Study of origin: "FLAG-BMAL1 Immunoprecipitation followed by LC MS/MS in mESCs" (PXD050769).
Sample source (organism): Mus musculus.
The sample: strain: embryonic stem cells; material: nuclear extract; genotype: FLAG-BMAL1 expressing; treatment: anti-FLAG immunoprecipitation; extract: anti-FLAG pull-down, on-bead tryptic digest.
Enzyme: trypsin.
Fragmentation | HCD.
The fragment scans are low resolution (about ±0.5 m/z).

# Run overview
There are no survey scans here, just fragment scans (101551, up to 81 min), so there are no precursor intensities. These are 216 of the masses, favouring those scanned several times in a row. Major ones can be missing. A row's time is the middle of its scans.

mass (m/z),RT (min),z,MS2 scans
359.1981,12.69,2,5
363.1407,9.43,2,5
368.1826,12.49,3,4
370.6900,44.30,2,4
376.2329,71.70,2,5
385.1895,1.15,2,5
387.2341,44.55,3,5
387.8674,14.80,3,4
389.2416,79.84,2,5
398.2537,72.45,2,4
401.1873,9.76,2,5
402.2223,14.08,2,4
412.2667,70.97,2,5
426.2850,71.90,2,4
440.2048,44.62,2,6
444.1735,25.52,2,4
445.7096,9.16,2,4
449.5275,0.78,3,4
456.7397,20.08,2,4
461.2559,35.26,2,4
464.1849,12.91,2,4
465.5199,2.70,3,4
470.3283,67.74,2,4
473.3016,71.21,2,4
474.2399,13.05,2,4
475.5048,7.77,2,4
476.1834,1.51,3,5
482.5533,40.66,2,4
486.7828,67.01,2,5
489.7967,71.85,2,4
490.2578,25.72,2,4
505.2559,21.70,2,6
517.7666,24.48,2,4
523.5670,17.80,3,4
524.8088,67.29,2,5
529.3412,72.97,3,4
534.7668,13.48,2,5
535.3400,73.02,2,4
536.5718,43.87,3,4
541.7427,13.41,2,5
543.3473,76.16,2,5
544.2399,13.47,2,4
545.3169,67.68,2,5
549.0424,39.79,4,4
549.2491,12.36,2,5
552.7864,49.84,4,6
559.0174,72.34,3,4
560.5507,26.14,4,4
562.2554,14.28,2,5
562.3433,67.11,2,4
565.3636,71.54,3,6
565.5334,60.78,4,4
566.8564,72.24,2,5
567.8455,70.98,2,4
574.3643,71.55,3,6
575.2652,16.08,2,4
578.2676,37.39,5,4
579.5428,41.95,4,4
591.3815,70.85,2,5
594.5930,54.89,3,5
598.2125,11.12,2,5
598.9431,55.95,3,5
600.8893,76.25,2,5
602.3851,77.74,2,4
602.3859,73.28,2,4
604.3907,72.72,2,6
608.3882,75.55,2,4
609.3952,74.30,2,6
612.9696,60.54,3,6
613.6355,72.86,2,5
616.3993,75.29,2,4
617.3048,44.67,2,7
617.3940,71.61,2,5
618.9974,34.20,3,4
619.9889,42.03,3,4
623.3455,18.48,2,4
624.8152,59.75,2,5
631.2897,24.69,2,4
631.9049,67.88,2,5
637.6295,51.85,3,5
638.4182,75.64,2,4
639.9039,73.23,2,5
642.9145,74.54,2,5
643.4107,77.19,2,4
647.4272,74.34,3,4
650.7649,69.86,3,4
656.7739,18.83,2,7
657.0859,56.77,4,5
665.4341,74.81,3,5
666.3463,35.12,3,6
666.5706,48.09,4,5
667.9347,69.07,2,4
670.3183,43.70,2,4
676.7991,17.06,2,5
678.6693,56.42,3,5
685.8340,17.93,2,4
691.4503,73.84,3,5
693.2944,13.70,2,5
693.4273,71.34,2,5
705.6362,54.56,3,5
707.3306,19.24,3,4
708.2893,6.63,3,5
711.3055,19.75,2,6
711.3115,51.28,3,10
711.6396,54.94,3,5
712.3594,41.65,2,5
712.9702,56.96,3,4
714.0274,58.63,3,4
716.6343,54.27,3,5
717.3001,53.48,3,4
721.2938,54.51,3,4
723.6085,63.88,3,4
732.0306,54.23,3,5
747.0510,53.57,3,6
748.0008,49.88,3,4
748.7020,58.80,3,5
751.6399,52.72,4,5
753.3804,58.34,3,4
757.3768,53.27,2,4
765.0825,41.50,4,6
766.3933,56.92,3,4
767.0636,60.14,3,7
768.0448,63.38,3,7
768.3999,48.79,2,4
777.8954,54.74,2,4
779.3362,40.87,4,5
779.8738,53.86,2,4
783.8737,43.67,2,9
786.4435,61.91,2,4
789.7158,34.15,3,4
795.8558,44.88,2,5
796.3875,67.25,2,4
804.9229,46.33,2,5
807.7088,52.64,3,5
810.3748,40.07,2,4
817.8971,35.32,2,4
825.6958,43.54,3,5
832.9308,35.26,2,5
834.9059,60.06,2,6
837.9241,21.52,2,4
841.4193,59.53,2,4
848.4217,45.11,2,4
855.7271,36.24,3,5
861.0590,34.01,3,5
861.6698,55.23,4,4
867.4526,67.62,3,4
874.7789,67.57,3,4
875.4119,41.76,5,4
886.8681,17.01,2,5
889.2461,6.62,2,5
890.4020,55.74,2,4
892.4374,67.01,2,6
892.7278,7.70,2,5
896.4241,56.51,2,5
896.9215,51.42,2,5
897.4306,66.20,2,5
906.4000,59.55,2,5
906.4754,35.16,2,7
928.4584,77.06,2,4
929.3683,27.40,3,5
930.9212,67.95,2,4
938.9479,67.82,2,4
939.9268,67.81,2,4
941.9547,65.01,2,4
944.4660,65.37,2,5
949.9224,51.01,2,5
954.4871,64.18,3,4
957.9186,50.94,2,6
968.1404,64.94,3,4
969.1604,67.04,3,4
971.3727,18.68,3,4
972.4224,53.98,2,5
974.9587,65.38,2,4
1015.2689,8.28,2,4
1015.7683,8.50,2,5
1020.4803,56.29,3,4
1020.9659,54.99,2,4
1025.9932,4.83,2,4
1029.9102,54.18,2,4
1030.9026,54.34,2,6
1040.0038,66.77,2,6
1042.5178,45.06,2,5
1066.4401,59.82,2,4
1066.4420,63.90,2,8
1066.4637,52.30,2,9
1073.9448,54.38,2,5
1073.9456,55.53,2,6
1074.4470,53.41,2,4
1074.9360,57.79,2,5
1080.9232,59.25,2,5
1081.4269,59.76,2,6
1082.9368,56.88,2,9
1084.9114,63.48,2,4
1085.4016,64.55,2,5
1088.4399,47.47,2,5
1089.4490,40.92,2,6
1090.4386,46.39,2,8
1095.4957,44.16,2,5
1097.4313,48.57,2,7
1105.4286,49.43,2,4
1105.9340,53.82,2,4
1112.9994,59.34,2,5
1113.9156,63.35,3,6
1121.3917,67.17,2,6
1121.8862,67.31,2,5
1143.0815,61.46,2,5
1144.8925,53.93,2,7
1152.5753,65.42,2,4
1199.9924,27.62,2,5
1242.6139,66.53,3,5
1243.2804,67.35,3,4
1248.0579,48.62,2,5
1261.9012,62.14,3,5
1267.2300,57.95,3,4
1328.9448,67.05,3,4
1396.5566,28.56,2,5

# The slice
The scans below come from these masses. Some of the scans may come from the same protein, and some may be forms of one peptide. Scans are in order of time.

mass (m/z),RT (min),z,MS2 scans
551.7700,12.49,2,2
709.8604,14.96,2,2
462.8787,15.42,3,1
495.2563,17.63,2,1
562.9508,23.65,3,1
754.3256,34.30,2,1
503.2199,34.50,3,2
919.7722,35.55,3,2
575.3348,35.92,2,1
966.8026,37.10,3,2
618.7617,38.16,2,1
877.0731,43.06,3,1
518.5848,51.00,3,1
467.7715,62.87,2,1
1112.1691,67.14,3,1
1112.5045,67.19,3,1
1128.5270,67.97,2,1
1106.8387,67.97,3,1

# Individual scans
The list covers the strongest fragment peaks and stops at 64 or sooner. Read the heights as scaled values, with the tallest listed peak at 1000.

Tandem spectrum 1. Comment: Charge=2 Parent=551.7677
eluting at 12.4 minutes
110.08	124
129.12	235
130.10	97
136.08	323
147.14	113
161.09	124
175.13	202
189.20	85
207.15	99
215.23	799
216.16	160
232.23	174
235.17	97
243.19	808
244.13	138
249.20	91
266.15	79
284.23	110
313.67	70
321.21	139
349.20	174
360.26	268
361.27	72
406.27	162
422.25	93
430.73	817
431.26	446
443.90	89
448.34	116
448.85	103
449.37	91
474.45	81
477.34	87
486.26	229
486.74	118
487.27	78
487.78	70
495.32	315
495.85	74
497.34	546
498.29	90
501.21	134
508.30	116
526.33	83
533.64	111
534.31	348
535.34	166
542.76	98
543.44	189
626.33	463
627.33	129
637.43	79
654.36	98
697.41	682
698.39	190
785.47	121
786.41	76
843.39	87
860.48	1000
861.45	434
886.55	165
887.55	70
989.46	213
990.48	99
Fragment assignments: 175.13 is y1 +R; 232.23 is y2 +G; 360.26 is y3 +Q; 497.34 is y4 +H; 249.20 is y4^2; 626.33 is y5 +E; 313.67 is y5^2; 697.41 is y6 +A; 349.20 is y6^2; 860.48 is y7 +Y; 430.73 is y7^2; 989.46 is y8 +E; 495.32 is y8^2; 243.19 is b2 +LE; 406.27 is b3 +Y; 477.34 is b4 +A; 215.23 is a2; 542.76 is precursor-H2O^2; 110.08 is immonium H; 136.08 is immonium Y; 361.27 is y3+i; 498.29 is y4+i; 627.33 is y5+i; 698.39 is y6+i; 861.45 is y7+i; 990.48 is y8+i
Hits:
1. LEYAEHQGR (99%)
Source protein: Basic helix-loop-helix ARNT-like protein 1 (Bmal1, Q9WTL8)

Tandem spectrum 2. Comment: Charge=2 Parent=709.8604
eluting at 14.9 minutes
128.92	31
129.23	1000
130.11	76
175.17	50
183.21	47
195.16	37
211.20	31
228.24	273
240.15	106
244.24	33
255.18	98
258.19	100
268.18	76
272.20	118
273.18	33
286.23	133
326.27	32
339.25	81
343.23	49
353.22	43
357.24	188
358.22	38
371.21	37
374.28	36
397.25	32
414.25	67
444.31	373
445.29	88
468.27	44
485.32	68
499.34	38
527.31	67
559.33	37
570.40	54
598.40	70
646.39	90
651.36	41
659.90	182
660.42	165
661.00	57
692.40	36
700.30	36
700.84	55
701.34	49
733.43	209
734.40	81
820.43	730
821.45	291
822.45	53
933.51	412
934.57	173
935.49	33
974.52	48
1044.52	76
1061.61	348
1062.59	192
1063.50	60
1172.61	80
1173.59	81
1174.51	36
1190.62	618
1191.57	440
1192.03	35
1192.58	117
Fragment assignments: 175.17 is y1 +R; 272.20 is y2 +P; 343.23 is y3 +A; 444.31 is y4 +T; 559.33 is y5 +D; 646.39 is y6 +S; 733.43 is y7 +S; 820.43 is y8 +S; 933.51 is y9 +L; 1061.61 is y10 +Q; 1190.62 is y11 +E; 659.90 is y12^2 +K; 228.24 is b2 +VK; 357.24 is b3 +E; 485.32 is b4 +Q; 598.40 is b5 +L; 974.52 is b9; 255.18 is y2-NH3; 326.27 is y3-NH3; 1044.52 is y10-NH3; 1172.61 is y11-H2O; 1173.59 is y11-NH3; 211.20 is b2-NH3; 339.25 is b3-H2O; 468.27 is b4-NH3; 570.40 is a5; 358.22 is b3+i; 445.29 is y4+i; 734.40 is y7+i; 821.45 is y8+i; 934.57 is y9+i; 1062.59 is y10+i; 1174.51 is y11-NH3+i; 1191.57 is y11+i
Hits:
1. VKEQLSSSDTAPR with an M+1 precursor (65%)
2. VKEQ(+0.98)LSSSDTAPR (10%)
Source protein: Basic helix-loop-helix ARNT-like protein 1 (Bmal1, Q9WTL8), if the peptide is right

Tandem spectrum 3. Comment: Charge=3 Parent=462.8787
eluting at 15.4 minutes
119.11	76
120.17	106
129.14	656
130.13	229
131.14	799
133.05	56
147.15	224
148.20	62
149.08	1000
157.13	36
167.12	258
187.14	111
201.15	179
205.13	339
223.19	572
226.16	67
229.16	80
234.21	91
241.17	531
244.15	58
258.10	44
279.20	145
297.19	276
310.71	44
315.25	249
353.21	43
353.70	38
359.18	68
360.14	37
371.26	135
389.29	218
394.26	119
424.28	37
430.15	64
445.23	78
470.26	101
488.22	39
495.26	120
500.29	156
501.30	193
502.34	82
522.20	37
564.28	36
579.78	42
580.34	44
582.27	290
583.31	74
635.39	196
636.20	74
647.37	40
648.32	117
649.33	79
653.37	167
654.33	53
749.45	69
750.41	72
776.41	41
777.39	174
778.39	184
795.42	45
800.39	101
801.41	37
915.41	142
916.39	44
Fragment assignments: 147.15 is y1 +K; 234.21 is y2 +S; 394.26 is y3 +C(+57.02); 495.26 is y4 +T; 582.27 is y5 +S; 653.37 is y6 +A; 800.39 is y7 +F; 915.41 is y8 +D; 522.20 is y9^2 +K; 579.78 is y10^2 +D; 229.16 is b2 +VE; 129.14 is y1-H2O; 564.28 is y5-H2O; 201.15 is a2; 635.39 is y11-H2O^2 or y6-H2O; 120.17 is immonium F; 583.31 is y5+i; 654.33 is y6+i; 801.41 is y7+i; 916.39 is y8+i
Hits:
1. VEDKDFASTC(+57.02)SK (99%)
Source protein: Basic helix-loop-helix ARNT-like protein 1 (Bmal1, Q9WTL8)

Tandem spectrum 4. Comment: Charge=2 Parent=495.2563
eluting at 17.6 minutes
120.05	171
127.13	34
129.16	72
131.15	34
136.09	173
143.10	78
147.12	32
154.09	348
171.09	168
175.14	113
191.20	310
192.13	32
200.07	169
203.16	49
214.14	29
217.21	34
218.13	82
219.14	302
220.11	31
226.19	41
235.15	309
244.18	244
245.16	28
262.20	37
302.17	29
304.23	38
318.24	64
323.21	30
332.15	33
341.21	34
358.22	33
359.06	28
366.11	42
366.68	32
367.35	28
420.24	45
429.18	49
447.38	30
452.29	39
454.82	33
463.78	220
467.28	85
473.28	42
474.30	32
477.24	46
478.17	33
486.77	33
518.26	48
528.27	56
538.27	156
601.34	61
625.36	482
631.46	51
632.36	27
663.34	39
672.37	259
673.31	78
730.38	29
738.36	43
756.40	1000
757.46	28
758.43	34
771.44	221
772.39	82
Fragment assignments: 147.12 is y1 +K; 244.18 is y2 +P; 473.28 is y4 +ND; 601.34 is y5 +Q; 672.37 is y6 +A; 771.44 is y7 +V; 219.14 is b2 +AF; 318.24 is b3 +V; 631.46 is b6 +AQN; 129.16 is y1-H2O; 226.19 is y2-H2O; 341.21 is y3-H2O; 191.20 is a2; 120.05 is immonium F; 632.36 is b6+i; 673.31 is y6+i; 772.39 is y7+i
Hits:
1. AFVAQNDPK (99%)
Source protein: RIKEN cDNA B230307C23 gene (B230307C23Rik, A0AA74KUP2)

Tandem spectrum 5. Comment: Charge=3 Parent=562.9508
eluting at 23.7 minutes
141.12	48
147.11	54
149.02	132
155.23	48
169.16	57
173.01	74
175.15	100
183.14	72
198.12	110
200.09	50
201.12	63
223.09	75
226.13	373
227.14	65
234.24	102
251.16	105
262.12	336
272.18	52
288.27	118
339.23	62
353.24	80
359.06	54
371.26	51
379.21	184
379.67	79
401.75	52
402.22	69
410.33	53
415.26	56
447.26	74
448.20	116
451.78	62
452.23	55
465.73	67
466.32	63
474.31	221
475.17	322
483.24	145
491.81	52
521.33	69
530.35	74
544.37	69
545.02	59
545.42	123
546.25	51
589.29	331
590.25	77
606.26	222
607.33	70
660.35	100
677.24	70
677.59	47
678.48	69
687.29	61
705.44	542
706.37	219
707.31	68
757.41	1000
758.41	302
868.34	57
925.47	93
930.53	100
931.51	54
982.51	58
Fragment assignments: 175.15 is y1 +R; 288.27 is y2 +I; 474.31 is y4 +GE; 589.29 is y5 +N(+0.98); 660.35 is y6 +A; 757.41 is y7 +P; 379.21 is y7^2; 982.51 is y9 +PQ; 491.81 is y9^2; 251.16 is b2 +LH; 475.17 is b4 +SH; 606.26 is b5 +M; 705.44 is b6 +V; 353.24 is b6^2; 401.75 is b7^2 +P; 930.53 is b8 +Q; 465.73 is b8^2; 223.09 is a2; 447.26 is a4; 483.24 is y9-NH3^2 or y9-H2O^2; 590.25 is y5+i; 706.37 is b6+i; 758.41 is y7+i; 931.51 is b8+i
Hits:
1. LHSHMVPQPAN(+0.98)GEIR (99%)
Source protein: Basic helix-loop-helix ARNT-like protein 1 (Bmal1, Q9WTL8)

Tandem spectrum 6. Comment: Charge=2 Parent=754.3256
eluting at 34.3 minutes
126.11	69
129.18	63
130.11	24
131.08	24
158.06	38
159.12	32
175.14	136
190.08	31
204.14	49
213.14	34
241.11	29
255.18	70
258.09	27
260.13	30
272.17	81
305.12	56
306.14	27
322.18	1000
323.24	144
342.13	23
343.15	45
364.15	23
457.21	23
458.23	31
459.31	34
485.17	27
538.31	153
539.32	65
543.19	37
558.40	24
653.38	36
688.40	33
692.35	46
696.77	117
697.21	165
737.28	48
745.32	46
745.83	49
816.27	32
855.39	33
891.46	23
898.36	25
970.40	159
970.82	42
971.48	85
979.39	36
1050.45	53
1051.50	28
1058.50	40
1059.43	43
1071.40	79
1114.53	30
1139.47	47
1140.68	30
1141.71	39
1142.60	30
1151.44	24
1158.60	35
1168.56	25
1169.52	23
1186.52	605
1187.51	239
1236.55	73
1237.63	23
Fragment assignments: 175.14 is y1 +R; 322.18 is y2 +F; 538.31 is y4 +TD; 653.38 is y5 +D; 816.27 is y6 +Y; 979.39 is y7 +Y; 1050.45 is y8 +A; 1236.55 is y10 +GE; 697.21 is y11^2 +R; 272.17 is b2 +DR; 458.23 is b4 +GE; 692.35 is b6 +AY; 855.39 is b7 +Y; 970.40 is b8 +D; 1071.40 is b9 +T; 1186.52 is b10 +D; 158.06 is y1-NH3; 305.12 is y2-NH3; 255.18 is b2-NH3; 1168.56 is b10-H2O; 745.32 is precursor-H2O^2; 539.32 is y4+i; 1051.50 is y8+i; 1187.51 is b10+i; 1237.63 is y10+i
Hits:
1. DRGEAYYDTDFR (99%)
Source protein: Dual specificity protein kinase CLK2 (Clk2, O35491)

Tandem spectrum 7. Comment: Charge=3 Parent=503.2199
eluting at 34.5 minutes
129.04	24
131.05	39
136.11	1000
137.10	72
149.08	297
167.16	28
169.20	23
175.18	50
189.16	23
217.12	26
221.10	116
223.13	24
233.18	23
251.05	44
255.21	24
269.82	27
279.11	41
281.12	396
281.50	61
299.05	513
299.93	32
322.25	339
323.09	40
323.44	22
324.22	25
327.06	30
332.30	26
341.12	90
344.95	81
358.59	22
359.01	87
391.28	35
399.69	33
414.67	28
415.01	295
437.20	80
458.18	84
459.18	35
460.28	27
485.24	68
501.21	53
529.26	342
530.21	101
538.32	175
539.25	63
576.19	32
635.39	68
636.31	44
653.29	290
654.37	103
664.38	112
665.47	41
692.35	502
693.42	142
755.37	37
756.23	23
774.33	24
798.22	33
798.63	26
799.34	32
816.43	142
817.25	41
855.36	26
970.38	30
Same neutral mass as scan 6, at another charge and at about the same time. Shared peaks include that scan's b6, b7, b8, y1, y2, y4, y5 and y6.
Fragment assignments: 175.18 is y1 +R; 322.25 is y2 +F; 437.20 is y3 +D; 538.32 is y4 +T; 653.29 is y5 +D; 816.43 is y6 +Y; 458.18 is b4; 529.26 is b5 +A; 692.35 is b6 +Y; 855.36 is b7 +Y; 970.38 is b8 +D; 635.39 is y5-H2O; 664.38 is a6; 136.11 is immonium Y; 459.18 is b4+i; 530.21 is b5+i; 539.25 is y4+i; 654.37 is y5+i; 693.42 is b6+i; 817.25 is y6+i
Hits:
1. DRGEAYYDTDFR (99%)
Source protein: Dual specificity protein kinase CLK2 (Clk2, O35491)

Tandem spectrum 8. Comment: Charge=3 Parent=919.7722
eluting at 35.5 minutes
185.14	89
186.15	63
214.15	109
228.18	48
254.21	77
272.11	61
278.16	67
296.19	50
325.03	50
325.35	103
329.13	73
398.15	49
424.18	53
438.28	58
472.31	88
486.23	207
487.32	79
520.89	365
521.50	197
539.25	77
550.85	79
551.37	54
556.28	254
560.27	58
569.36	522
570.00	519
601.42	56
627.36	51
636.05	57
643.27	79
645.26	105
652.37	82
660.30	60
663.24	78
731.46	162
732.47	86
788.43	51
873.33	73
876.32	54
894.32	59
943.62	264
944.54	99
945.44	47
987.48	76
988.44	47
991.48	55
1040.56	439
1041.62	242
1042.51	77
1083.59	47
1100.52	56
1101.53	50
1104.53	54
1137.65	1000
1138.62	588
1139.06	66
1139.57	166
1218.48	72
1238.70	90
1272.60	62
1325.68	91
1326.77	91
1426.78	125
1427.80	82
Fragment assignments: 660.30 is y7; 731.46 is y8 +A; 943.62 is y10 +PD; 472.31 is y10^2; 1040.56 is y11 +P; 520.89 is y11^2; 1137.65 is y12 +P; 569.36 is y12^2; 1238.70 is y13 +T; 1325.68 is y14 +S; 1426.78 is y15 +T; 329.13 is b4; 894.32 is b10; 991.48 is b11 +P; 1104.53 is b12 +L; 1218.48 is b13 +N; 556.28 is y6-NH3; 214.15 is b3-H2O; 398.15 is b5-H2O; 645.26 is b7-H2O; 876.32 is b10-H2O; 486.23 is y5 or b6-NH3; 732.47 is y8+i; 944.54 is y10+i; 1041.62 is y11+i; 1138.62 is y12+i; 1326.77 is y14+i; 1427.80 is y15+i
Hits:
1. GSSPSSC(+57.02)GSSPLNITSTPPPDASSPGGKK (99%)
Source protein: Basic helix-loop-helix ARNT-like protein 1 (Bmal1, Q9WTL8)

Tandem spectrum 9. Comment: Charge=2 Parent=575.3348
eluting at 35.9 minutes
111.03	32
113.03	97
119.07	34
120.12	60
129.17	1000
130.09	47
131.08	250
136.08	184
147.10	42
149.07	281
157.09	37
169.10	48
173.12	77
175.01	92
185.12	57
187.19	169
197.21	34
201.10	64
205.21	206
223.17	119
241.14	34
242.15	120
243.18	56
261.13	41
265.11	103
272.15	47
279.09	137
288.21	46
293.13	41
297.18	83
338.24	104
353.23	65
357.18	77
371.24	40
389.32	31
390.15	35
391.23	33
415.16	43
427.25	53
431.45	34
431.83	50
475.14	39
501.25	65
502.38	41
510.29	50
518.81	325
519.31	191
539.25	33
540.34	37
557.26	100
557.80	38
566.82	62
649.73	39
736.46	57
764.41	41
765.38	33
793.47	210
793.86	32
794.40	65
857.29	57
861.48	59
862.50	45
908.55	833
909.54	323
Fragment assignments: 175.01 is y1 +R; 288.21 is y2 +L; 389.32 is y3 +T; 736.46 is y6 +SFI; 793.47 is y7 +G; 908.55 is y8 +D; 518.81 is y9^2 +K; 242.15 is b2 +IK; 357.18 is b3 +D; 501.25 is b5 +GS; 157.09 is y1-H2O; 371.24 is y3-H2O; 120.12 is immonium F; 909.54 is y8+i
Hits:
1. IKDGSFITLR (99%)
Source protein: Basic helix-loop-helix ARNT-like protein 1 (Bmal1, Q9WTL8)

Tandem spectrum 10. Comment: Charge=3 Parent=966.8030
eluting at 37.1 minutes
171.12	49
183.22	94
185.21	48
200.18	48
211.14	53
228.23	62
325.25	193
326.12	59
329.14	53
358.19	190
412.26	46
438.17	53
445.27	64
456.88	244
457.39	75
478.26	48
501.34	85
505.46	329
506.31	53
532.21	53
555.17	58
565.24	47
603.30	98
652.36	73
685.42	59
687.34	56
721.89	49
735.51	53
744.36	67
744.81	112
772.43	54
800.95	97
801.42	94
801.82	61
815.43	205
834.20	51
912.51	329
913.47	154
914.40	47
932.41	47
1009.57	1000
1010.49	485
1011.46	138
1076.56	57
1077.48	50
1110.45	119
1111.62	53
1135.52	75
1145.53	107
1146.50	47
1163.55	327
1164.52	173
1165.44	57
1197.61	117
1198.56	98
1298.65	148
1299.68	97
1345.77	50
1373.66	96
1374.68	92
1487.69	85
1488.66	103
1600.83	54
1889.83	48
Fragment assignments: 358.19 is y4; 445.27 is y5 +S; 532.21 is y6 +S; 603.30 is y7 +A; 815.43 is y9 +PD; 912.51 is y10 +P; 456.88 is y10^2; 1009.57 is y11 +P; 505.46 is y11^2; 1110.45 is y12 +T; 1197.61 is y13 +S; 1298.65 is y14 +T; 501.34 is b5; 685.42 is b7 +PS; 772.43 is b8 +S; 932.41 is b9 +C(+57.02); 1076.56 is b11 +GS; 1163.55 is b12 +S; 1373.66 is b14 +PL; 687.34 is b14^2; 1487.69 is b15 +N; 744.81 is b15^2; 1600.83 is b16 +I; 800.95 is b16^2; 1889.83 is b19 +TST; 1145.53 is b12-H2O; 735.51 is b15-H2O^2; 1135.52 is a12; 1345.77 is a14; 913.47 is y10+i; 1010.49 is y11+i; 1111.62 is y12+i; 1164.52 is b12+i; 1198.56 is y13+i; 1299.68 is y14+i; 1374.68 is b14+i
Hits:
1. IRGSSPSSC(+57.02)GSSPLNITSTPPPDASSPGGK (99%)
Source protein: Basic helix-loop-helix ARNT-like protein 1 (Bmal1, Q9WTL8)

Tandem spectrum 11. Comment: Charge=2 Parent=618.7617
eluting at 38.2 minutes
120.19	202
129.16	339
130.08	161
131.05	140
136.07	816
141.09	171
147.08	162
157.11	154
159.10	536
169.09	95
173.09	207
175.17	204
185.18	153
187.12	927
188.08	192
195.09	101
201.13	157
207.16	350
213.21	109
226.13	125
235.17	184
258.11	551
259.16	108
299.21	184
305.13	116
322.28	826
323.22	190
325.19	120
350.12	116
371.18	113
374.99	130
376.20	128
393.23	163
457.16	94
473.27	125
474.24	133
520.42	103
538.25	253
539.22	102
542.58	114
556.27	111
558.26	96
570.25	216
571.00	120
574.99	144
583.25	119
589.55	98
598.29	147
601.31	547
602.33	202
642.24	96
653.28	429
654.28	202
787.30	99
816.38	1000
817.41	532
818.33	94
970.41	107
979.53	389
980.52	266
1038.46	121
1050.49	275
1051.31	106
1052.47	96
Relative to scan 6, this peptide measures about 271.13 Da lighter. The peaks in common include scan 6's y1, y2, y4, y5, y6, y7 and y8. Shifted by that mass: scan 6's b4 to 187.12 (b2 here).
Fragment assignments: 175.17 is y1 +R; 322.28 is y2 +F; 538.25 is y4 +TD; 653.28 is y5 +D; 816.38 is y6 +Y; 979.53 is y7 +Y; 1050.49 is y8 +A; 187.12 is b2 +GE; 258.11 is b3 +A; 157.11 is y1-H2O; 169.09 is b2-H2O; 159.10 is a2; 393.23 is a4; 556.27 is a5; 120.19 is immonium F; 136.07 is immonium Y; 539.22 is y4+i; 654.28 is y5+i; 817.41 is y6+i; 980.52 is y7+i; 1051.31 is y8+i
Hits:
1. GEAYYDTDFR (99%)
Source protein: Dual specificity protein kinase CLK2 (Clk2, O35491)

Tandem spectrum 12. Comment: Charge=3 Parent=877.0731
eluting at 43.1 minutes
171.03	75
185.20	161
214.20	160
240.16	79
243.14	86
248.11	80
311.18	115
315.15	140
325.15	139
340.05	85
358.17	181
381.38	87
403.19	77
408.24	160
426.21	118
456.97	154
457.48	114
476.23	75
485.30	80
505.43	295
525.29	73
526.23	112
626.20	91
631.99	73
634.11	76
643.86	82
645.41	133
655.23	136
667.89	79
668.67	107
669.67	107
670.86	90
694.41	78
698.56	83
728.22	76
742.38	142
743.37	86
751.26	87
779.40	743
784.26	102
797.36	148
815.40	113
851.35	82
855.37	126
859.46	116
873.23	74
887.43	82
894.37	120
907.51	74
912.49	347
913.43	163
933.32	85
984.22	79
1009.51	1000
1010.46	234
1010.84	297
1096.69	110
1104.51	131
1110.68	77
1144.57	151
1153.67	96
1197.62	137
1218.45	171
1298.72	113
Relative to scan 8, the neutral mass is about 128.10 Da lighter. Recurring here: that scan's b10, b12 and b13. Shifted by that mass, divided by the ion's charge: that scan's y10 to 815.40 (y9 here), y10^2 to 408.24 (y9^2 here), y11 to 912.49 (y10 here), y11^2 to 456.97 (y10^2 here), y12 to 1009.51 (y11 here).
Fragment assignments: 358.17 is y4; 815.40 is y9; 408.24 is y9^2; 912.49 is y10 +P; 456.97 is y10^2; 1009.51 is y11 +P; 505.43 is y11^2; 1110.68 is y12 +T; 1197.62 is y13 +S; 1298.72 is y14 +T; 984.22 is y21^2; 894.37 is b10; 1104.51 is b12 +PL; 1218.45 is b13 +N; 243.14 is y3-H2O; 311.18 is b4-H2O; 485.30 is b6-H2O; 779.40 is a9; 214.20 is b3-H2O or y5-H2O^2; 859.46 is b18^2 or y18-H2O^2; 913.43 is y10+i; 1010.46 is y11+i
Hits:
1. GSSPSSC(+57.02)GSSPLNITSTPPPDASSPGGK (90%)
Source protein: Basic helix-loop-helix ARNT-like protein 1 (Bmal1, Q9WTL8)

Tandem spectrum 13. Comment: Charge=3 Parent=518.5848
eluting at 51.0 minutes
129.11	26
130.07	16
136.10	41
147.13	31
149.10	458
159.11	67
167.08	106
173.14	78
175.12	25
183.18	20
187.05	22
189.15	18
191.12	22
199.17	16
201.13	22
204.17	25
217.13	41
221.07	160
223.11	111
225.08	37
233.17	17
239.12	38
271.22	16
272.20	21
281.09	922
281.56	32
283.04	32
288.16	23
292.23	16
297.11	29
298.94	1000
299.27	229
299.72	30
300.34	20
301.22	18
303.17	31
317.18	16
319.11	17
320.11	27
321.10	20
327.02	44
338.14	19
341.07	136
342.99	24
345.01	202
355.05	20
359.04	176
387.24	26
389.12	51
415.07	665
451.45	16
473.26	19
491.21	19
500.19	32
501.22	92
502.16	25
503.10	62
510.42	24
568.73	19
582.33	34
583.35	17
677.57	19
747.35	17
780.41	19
Fragment assignments: 175.12 is y1 +R; 288.16 is y2 +L; 582.33 is y4 +MY; 341.07 is y5^2 +V; 201.13 is b2 +SL; 183.18 is b2-H2O; 173.14 is a2; 320.11 is a3; 136.10 is immonium Y; 583.35 is y4+i
Hits:
1. SLFAHDDSVMYLR (65%)
Source protein: WD repeat-containing protein 3 (Wdr3, Q8BHB4), if the peptide is right

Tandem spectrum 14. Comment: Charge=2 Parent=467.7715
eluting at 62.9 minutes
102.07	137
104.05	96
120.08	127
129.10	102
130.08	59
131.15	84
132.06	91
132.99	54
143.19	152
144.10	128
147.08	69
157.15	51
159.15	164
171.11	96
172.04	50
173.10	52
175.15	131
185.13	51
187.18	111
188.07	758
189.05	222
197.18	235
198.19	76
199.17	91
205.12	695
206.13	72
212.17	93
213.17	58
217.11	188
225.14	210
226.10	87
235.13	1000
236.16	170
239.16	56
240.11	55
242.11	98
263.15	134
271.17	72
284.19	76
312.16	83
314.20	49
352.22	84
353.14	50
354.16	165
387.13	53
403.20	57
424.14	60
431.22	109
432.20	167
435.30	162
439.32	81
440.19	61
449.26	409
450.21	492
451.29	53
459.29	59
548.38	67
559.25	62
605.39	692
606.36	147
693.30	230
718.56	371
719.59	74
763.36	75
Fragment assignments: 175.15 is y1 +R; 435.30 is y3 +FL; 548.38 is y4 +L; 605.39 is y5 +G; 718.56 is y6 +L; 217.11 is b2 +DT; 387.13 is b4 +LG; 157.15 is y1-H2O; 271.17 is y2-NH3; 199.17 is b2-H2O; 312.16 is b3-H2O; 120.08 is immonium F; 606.36 is y5+i; 719.59 is y6+i
Hits:
1. DTLGLFLR (90%)
Source protein: U5 small nuclear ribonucleoprotein 200 kDa helicase (Snrnp200, Q6P4T2)

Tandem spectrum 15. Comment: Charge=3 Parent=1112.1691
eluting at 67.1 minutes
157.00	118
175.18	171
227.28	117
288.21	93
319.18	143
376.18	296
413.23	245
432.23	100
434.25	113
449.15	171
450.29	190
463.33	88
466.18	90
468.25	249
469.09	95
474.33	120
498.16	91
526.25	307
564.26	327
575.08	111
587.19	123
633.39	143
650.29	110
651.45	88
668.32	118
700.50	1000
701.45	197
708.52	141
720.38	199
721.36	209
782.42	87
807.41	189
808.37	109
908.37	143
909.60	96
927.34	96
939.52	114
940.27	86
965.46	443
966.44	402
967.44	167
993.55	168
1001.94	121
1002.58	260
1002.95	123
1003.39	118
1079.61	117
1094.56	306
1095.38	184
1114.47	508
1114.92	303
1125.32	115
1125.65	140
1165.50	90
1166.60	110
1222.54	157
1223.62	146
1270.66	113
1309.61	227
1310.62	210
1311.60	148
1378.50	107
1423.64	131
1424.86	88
Fragment assignments: 175.18 is y1 +R; 449.15 is y3 +C(+57.02)N; 564.26 is y4 +D; 720.38 is y6 +GV; 807.41 is y7 +S; 908.37 is y8 +T; 965.46 is y9 +G; 1165.50 is y11 +SL; 1222.54 is y12 +G; 1309.61 is y13 +S; 1001.94 is y20^2; 376.18 is b3 +M(+15.99)DI; 463.33 is b4 +S; 432.23 is y3-NH3; 808.37 is y7+i; 1223.62 is y12+i; 1310.62 is y13+i
Hits:
1. M(+15.99)DISSTISDFMSPGPTDLLSGSLGTSGVDC(+57.02)NR with an M+1 precursor (90%)
Source protein: Basic helix-loop-helix ARNT-like protein 1 (Bmal1, Q9WTL8)

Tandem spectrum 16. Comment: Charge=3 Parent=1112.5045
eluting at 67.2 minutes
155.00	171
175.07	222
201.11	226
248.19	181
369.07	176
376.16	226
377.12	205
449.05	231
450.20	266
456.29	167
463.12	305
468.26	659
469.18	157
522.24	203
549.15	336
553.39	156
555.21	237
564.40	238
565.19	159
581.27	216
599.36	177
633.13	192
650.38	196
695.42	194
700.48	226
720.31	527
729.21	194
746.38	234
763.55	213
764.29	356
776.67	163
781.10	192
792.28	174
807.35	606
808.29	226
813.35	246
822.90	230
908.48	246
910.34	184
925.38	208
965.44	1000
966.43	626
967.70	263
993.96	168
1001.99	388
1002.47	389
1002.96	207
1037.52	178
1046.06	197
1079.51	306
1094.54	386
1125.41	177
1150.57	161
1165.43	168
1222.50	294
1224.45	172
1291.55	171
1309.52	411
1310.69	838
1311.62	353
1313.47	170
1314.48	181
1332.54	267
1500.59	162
Fragment assignments: 175.07 is y1 +R; 449.05 is y3 +C(+57.02)N; 564.40 is y4 +D; 720.31 is y6 +GV; 807.35 is y7 +S; 908.48 is y8 +T; 965.44 is y9 +G; 1165.43 is y11 +SL; 1222.50 is y12 +G; 1309.52 is y13 +S; 925.38 is y18^2; 1002.47 is y20^2 +PG; 376.16 is b3 +M(+15.99)DI; 463.12 is b4 +S; 764.29 is b7 +STI; 1291.55 is y13-H2O; 746.38 is b7-H2O; 1313.47 is b12-H2O; 522.24 is a5; 808.29 is y7+i
Hits:
1. M(+15.99)DISSTISDFMSPGPTDLLSGSLGTSGVDC(+57.02)NR with an M+2 precursor (99%)
Source protein: Basic helix-loop-helix ARNT-like protein 1 (Bmal1, Q9WTL8)

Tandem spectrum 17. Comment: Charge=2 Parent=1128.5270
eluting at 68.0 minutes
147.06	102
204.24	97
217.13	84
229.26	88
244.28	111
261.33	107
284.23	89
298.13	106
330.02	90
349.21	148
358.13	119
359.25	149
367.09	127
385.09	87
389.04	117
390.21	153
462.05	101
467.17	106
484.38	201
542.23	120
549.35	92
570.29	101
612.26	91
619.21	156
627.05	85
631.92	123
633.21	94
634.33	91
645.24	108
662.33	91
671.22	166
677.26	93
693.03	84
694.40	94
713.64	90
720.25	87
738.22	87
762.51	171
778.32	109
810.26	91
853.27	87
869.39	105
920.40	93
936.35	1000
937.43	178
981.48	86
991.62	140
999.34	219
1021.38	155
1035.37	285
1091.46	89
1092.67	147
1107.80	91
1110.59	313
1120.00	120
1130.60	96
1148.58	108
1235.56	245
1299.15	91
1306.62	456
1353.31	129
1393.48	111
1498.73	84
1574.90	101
Fragment assignments: 738.22 is y6; 936.35 is y8 +PT; 1035.37 is y9 +V; 1148.58 is y10 +L; 1235.56 is y11 +S; 1306.62 is y12 +A; 1021.38 is b9; 720.25 is y6-H2O; 462.05 is b4-H2O; 1091.46 is b10-NH3; 937.43 is y8+i
Hits:
1. MNSFIDELASLVPTC(+57.02)NAMSR (90%)
Source protein: Basic helix-loop-helix ARNT-like protein 1 (Bmal1, Q9WTL8)

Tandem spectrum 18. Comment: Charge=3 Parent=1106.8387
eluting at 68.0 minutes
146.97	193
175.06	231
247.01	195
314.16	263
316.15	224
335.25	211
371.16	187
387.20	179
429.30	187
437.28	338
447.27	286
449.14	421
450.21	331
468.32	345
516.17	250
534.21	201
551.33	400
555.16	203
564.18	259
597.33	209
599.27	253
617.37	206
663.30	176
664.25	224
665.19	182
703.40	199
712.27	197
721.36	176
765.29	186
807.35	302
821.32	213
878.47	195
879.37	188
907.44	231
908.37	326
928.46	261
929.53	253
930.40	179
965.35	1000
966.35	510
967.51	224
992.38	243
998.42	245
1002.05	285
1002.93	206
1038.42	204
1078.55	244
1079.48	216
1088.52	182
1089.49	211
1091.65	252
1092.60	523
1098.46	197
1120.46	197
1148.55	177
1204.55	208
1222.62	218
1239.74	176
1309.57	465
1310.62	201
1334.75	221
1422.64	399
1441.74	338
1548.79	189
Fragment assignments: 175.06 is y1 +R; 449.14 is y3 +C(+57.02)N; 564.18 is y4 +D; 663.30 is y5 +V; 807.35 is y7 +SG; 908.37 is y8 +T; 965.35 is y9 +G; 1078.55 is y10 +L; 1222.62 is y12 +GS; 1309.57 is y13 +S; 1422.64 is y14 +L; 1002.05 is y20^2; 247.01 is b2 +MD; 447.27 is b4 +IS; 534.21 is b5 +S; 1120.46 is b22^2; 1148.55 is y11-NH3; 1204.55 is y12-H2O; 516.17 is b5-H2O; 966.35 is y9+i; 1310.62 is y13+i
Hits:
1. MDISSTISDFMSPGPTDLLSGSLGTSGVDC(+57.02)NR with an M+1 precursor (90%)
Source protein: Basic helix-loop-helix ARNT-like protein 1 (Bmal1, Q9WTL8)

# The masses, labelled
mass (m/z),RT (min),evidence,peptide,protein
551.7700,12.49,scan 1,LEYAEHQGR,Bmal1
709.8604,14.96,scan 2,VKEQLSSSDTAPR with an M+1 precursor (uncertain),"Bmal1, if the peptide is right"
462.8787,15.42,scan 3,VEDKDFASTC(+57.02)SK,Bmal1
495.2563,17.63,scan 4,AFVAQNDPK,RIKEN cDNA B230307C23 gene (A0AA74KUP2)
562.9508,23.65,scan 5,LHSHMVPQPAN(+0.98)GEIR,Bmal1
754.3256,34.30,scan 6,DRGEAYYDTDFR,Clk2
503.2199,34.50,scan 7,DRGEAYYDTDFR,Clk2
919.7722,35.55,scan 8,GSSPSSC(+57.02)GSSPLNITSTPPPDASSPGGKK,Bmal1
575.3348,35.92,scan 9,IKDGSFITLR,Bmal1
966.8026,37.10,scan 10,IRGSSPSSC(+57.02)GSSPLNITSTPPPDASSPGGK,Bmal1
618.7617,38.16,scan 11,GEAYYDTDFR,Clk2
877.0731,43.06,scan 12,GSSPSSC(+57.02)GSSPLNITSTPPPDASSPGGK,Bmal1
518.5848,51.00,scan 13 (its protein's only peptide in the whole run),SLFAHDDSVMYLR (uncertain),"Wdr3, if the peptide is right (rests on one peptide)"
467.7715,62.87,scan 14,DTLGLFLR,Snrnp200
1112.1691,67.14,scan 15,M(+15.99)DISSTISDFMSPGPTDLLSGSLGTSGVDC(+57.02)NR with an M+1 precursor,Bmal1
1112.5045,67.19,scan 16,M(+15.99)DISSTISDFMSPGPTDLLSGSLGTSGVDC(+57.02)NR with an M+2 precursor,Bmal1
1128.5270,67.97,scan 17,MNSFIDELASLVPTC(+57.02)NAMSR,Bmal1
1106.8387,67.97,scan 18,MDISSTISDFMSPGPTDLLSGSLGTSGVDC(+57.02)NR with an M+1 precursor,Bmal1

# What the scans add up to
- Scans 1, 3, 5, 8, 9, 10, 12, 15, 16, 17 and 18: 9 peptides of Basic helix-loop-helix ARNT-like protein 1 (Bmal1, Q9WTL8). These scans cover residues 6-37, 68-76, 95-114, 267-278, 326-340, 414-423 and 515-545 of its 632 residues. Scan 2 may belong here too.
- Scans 6, 7 and 11: 2 peptides of Dual specificity protein kinase CLK2 (Clk2, O35491). These scans cover residues 85-96 of its 499 residues.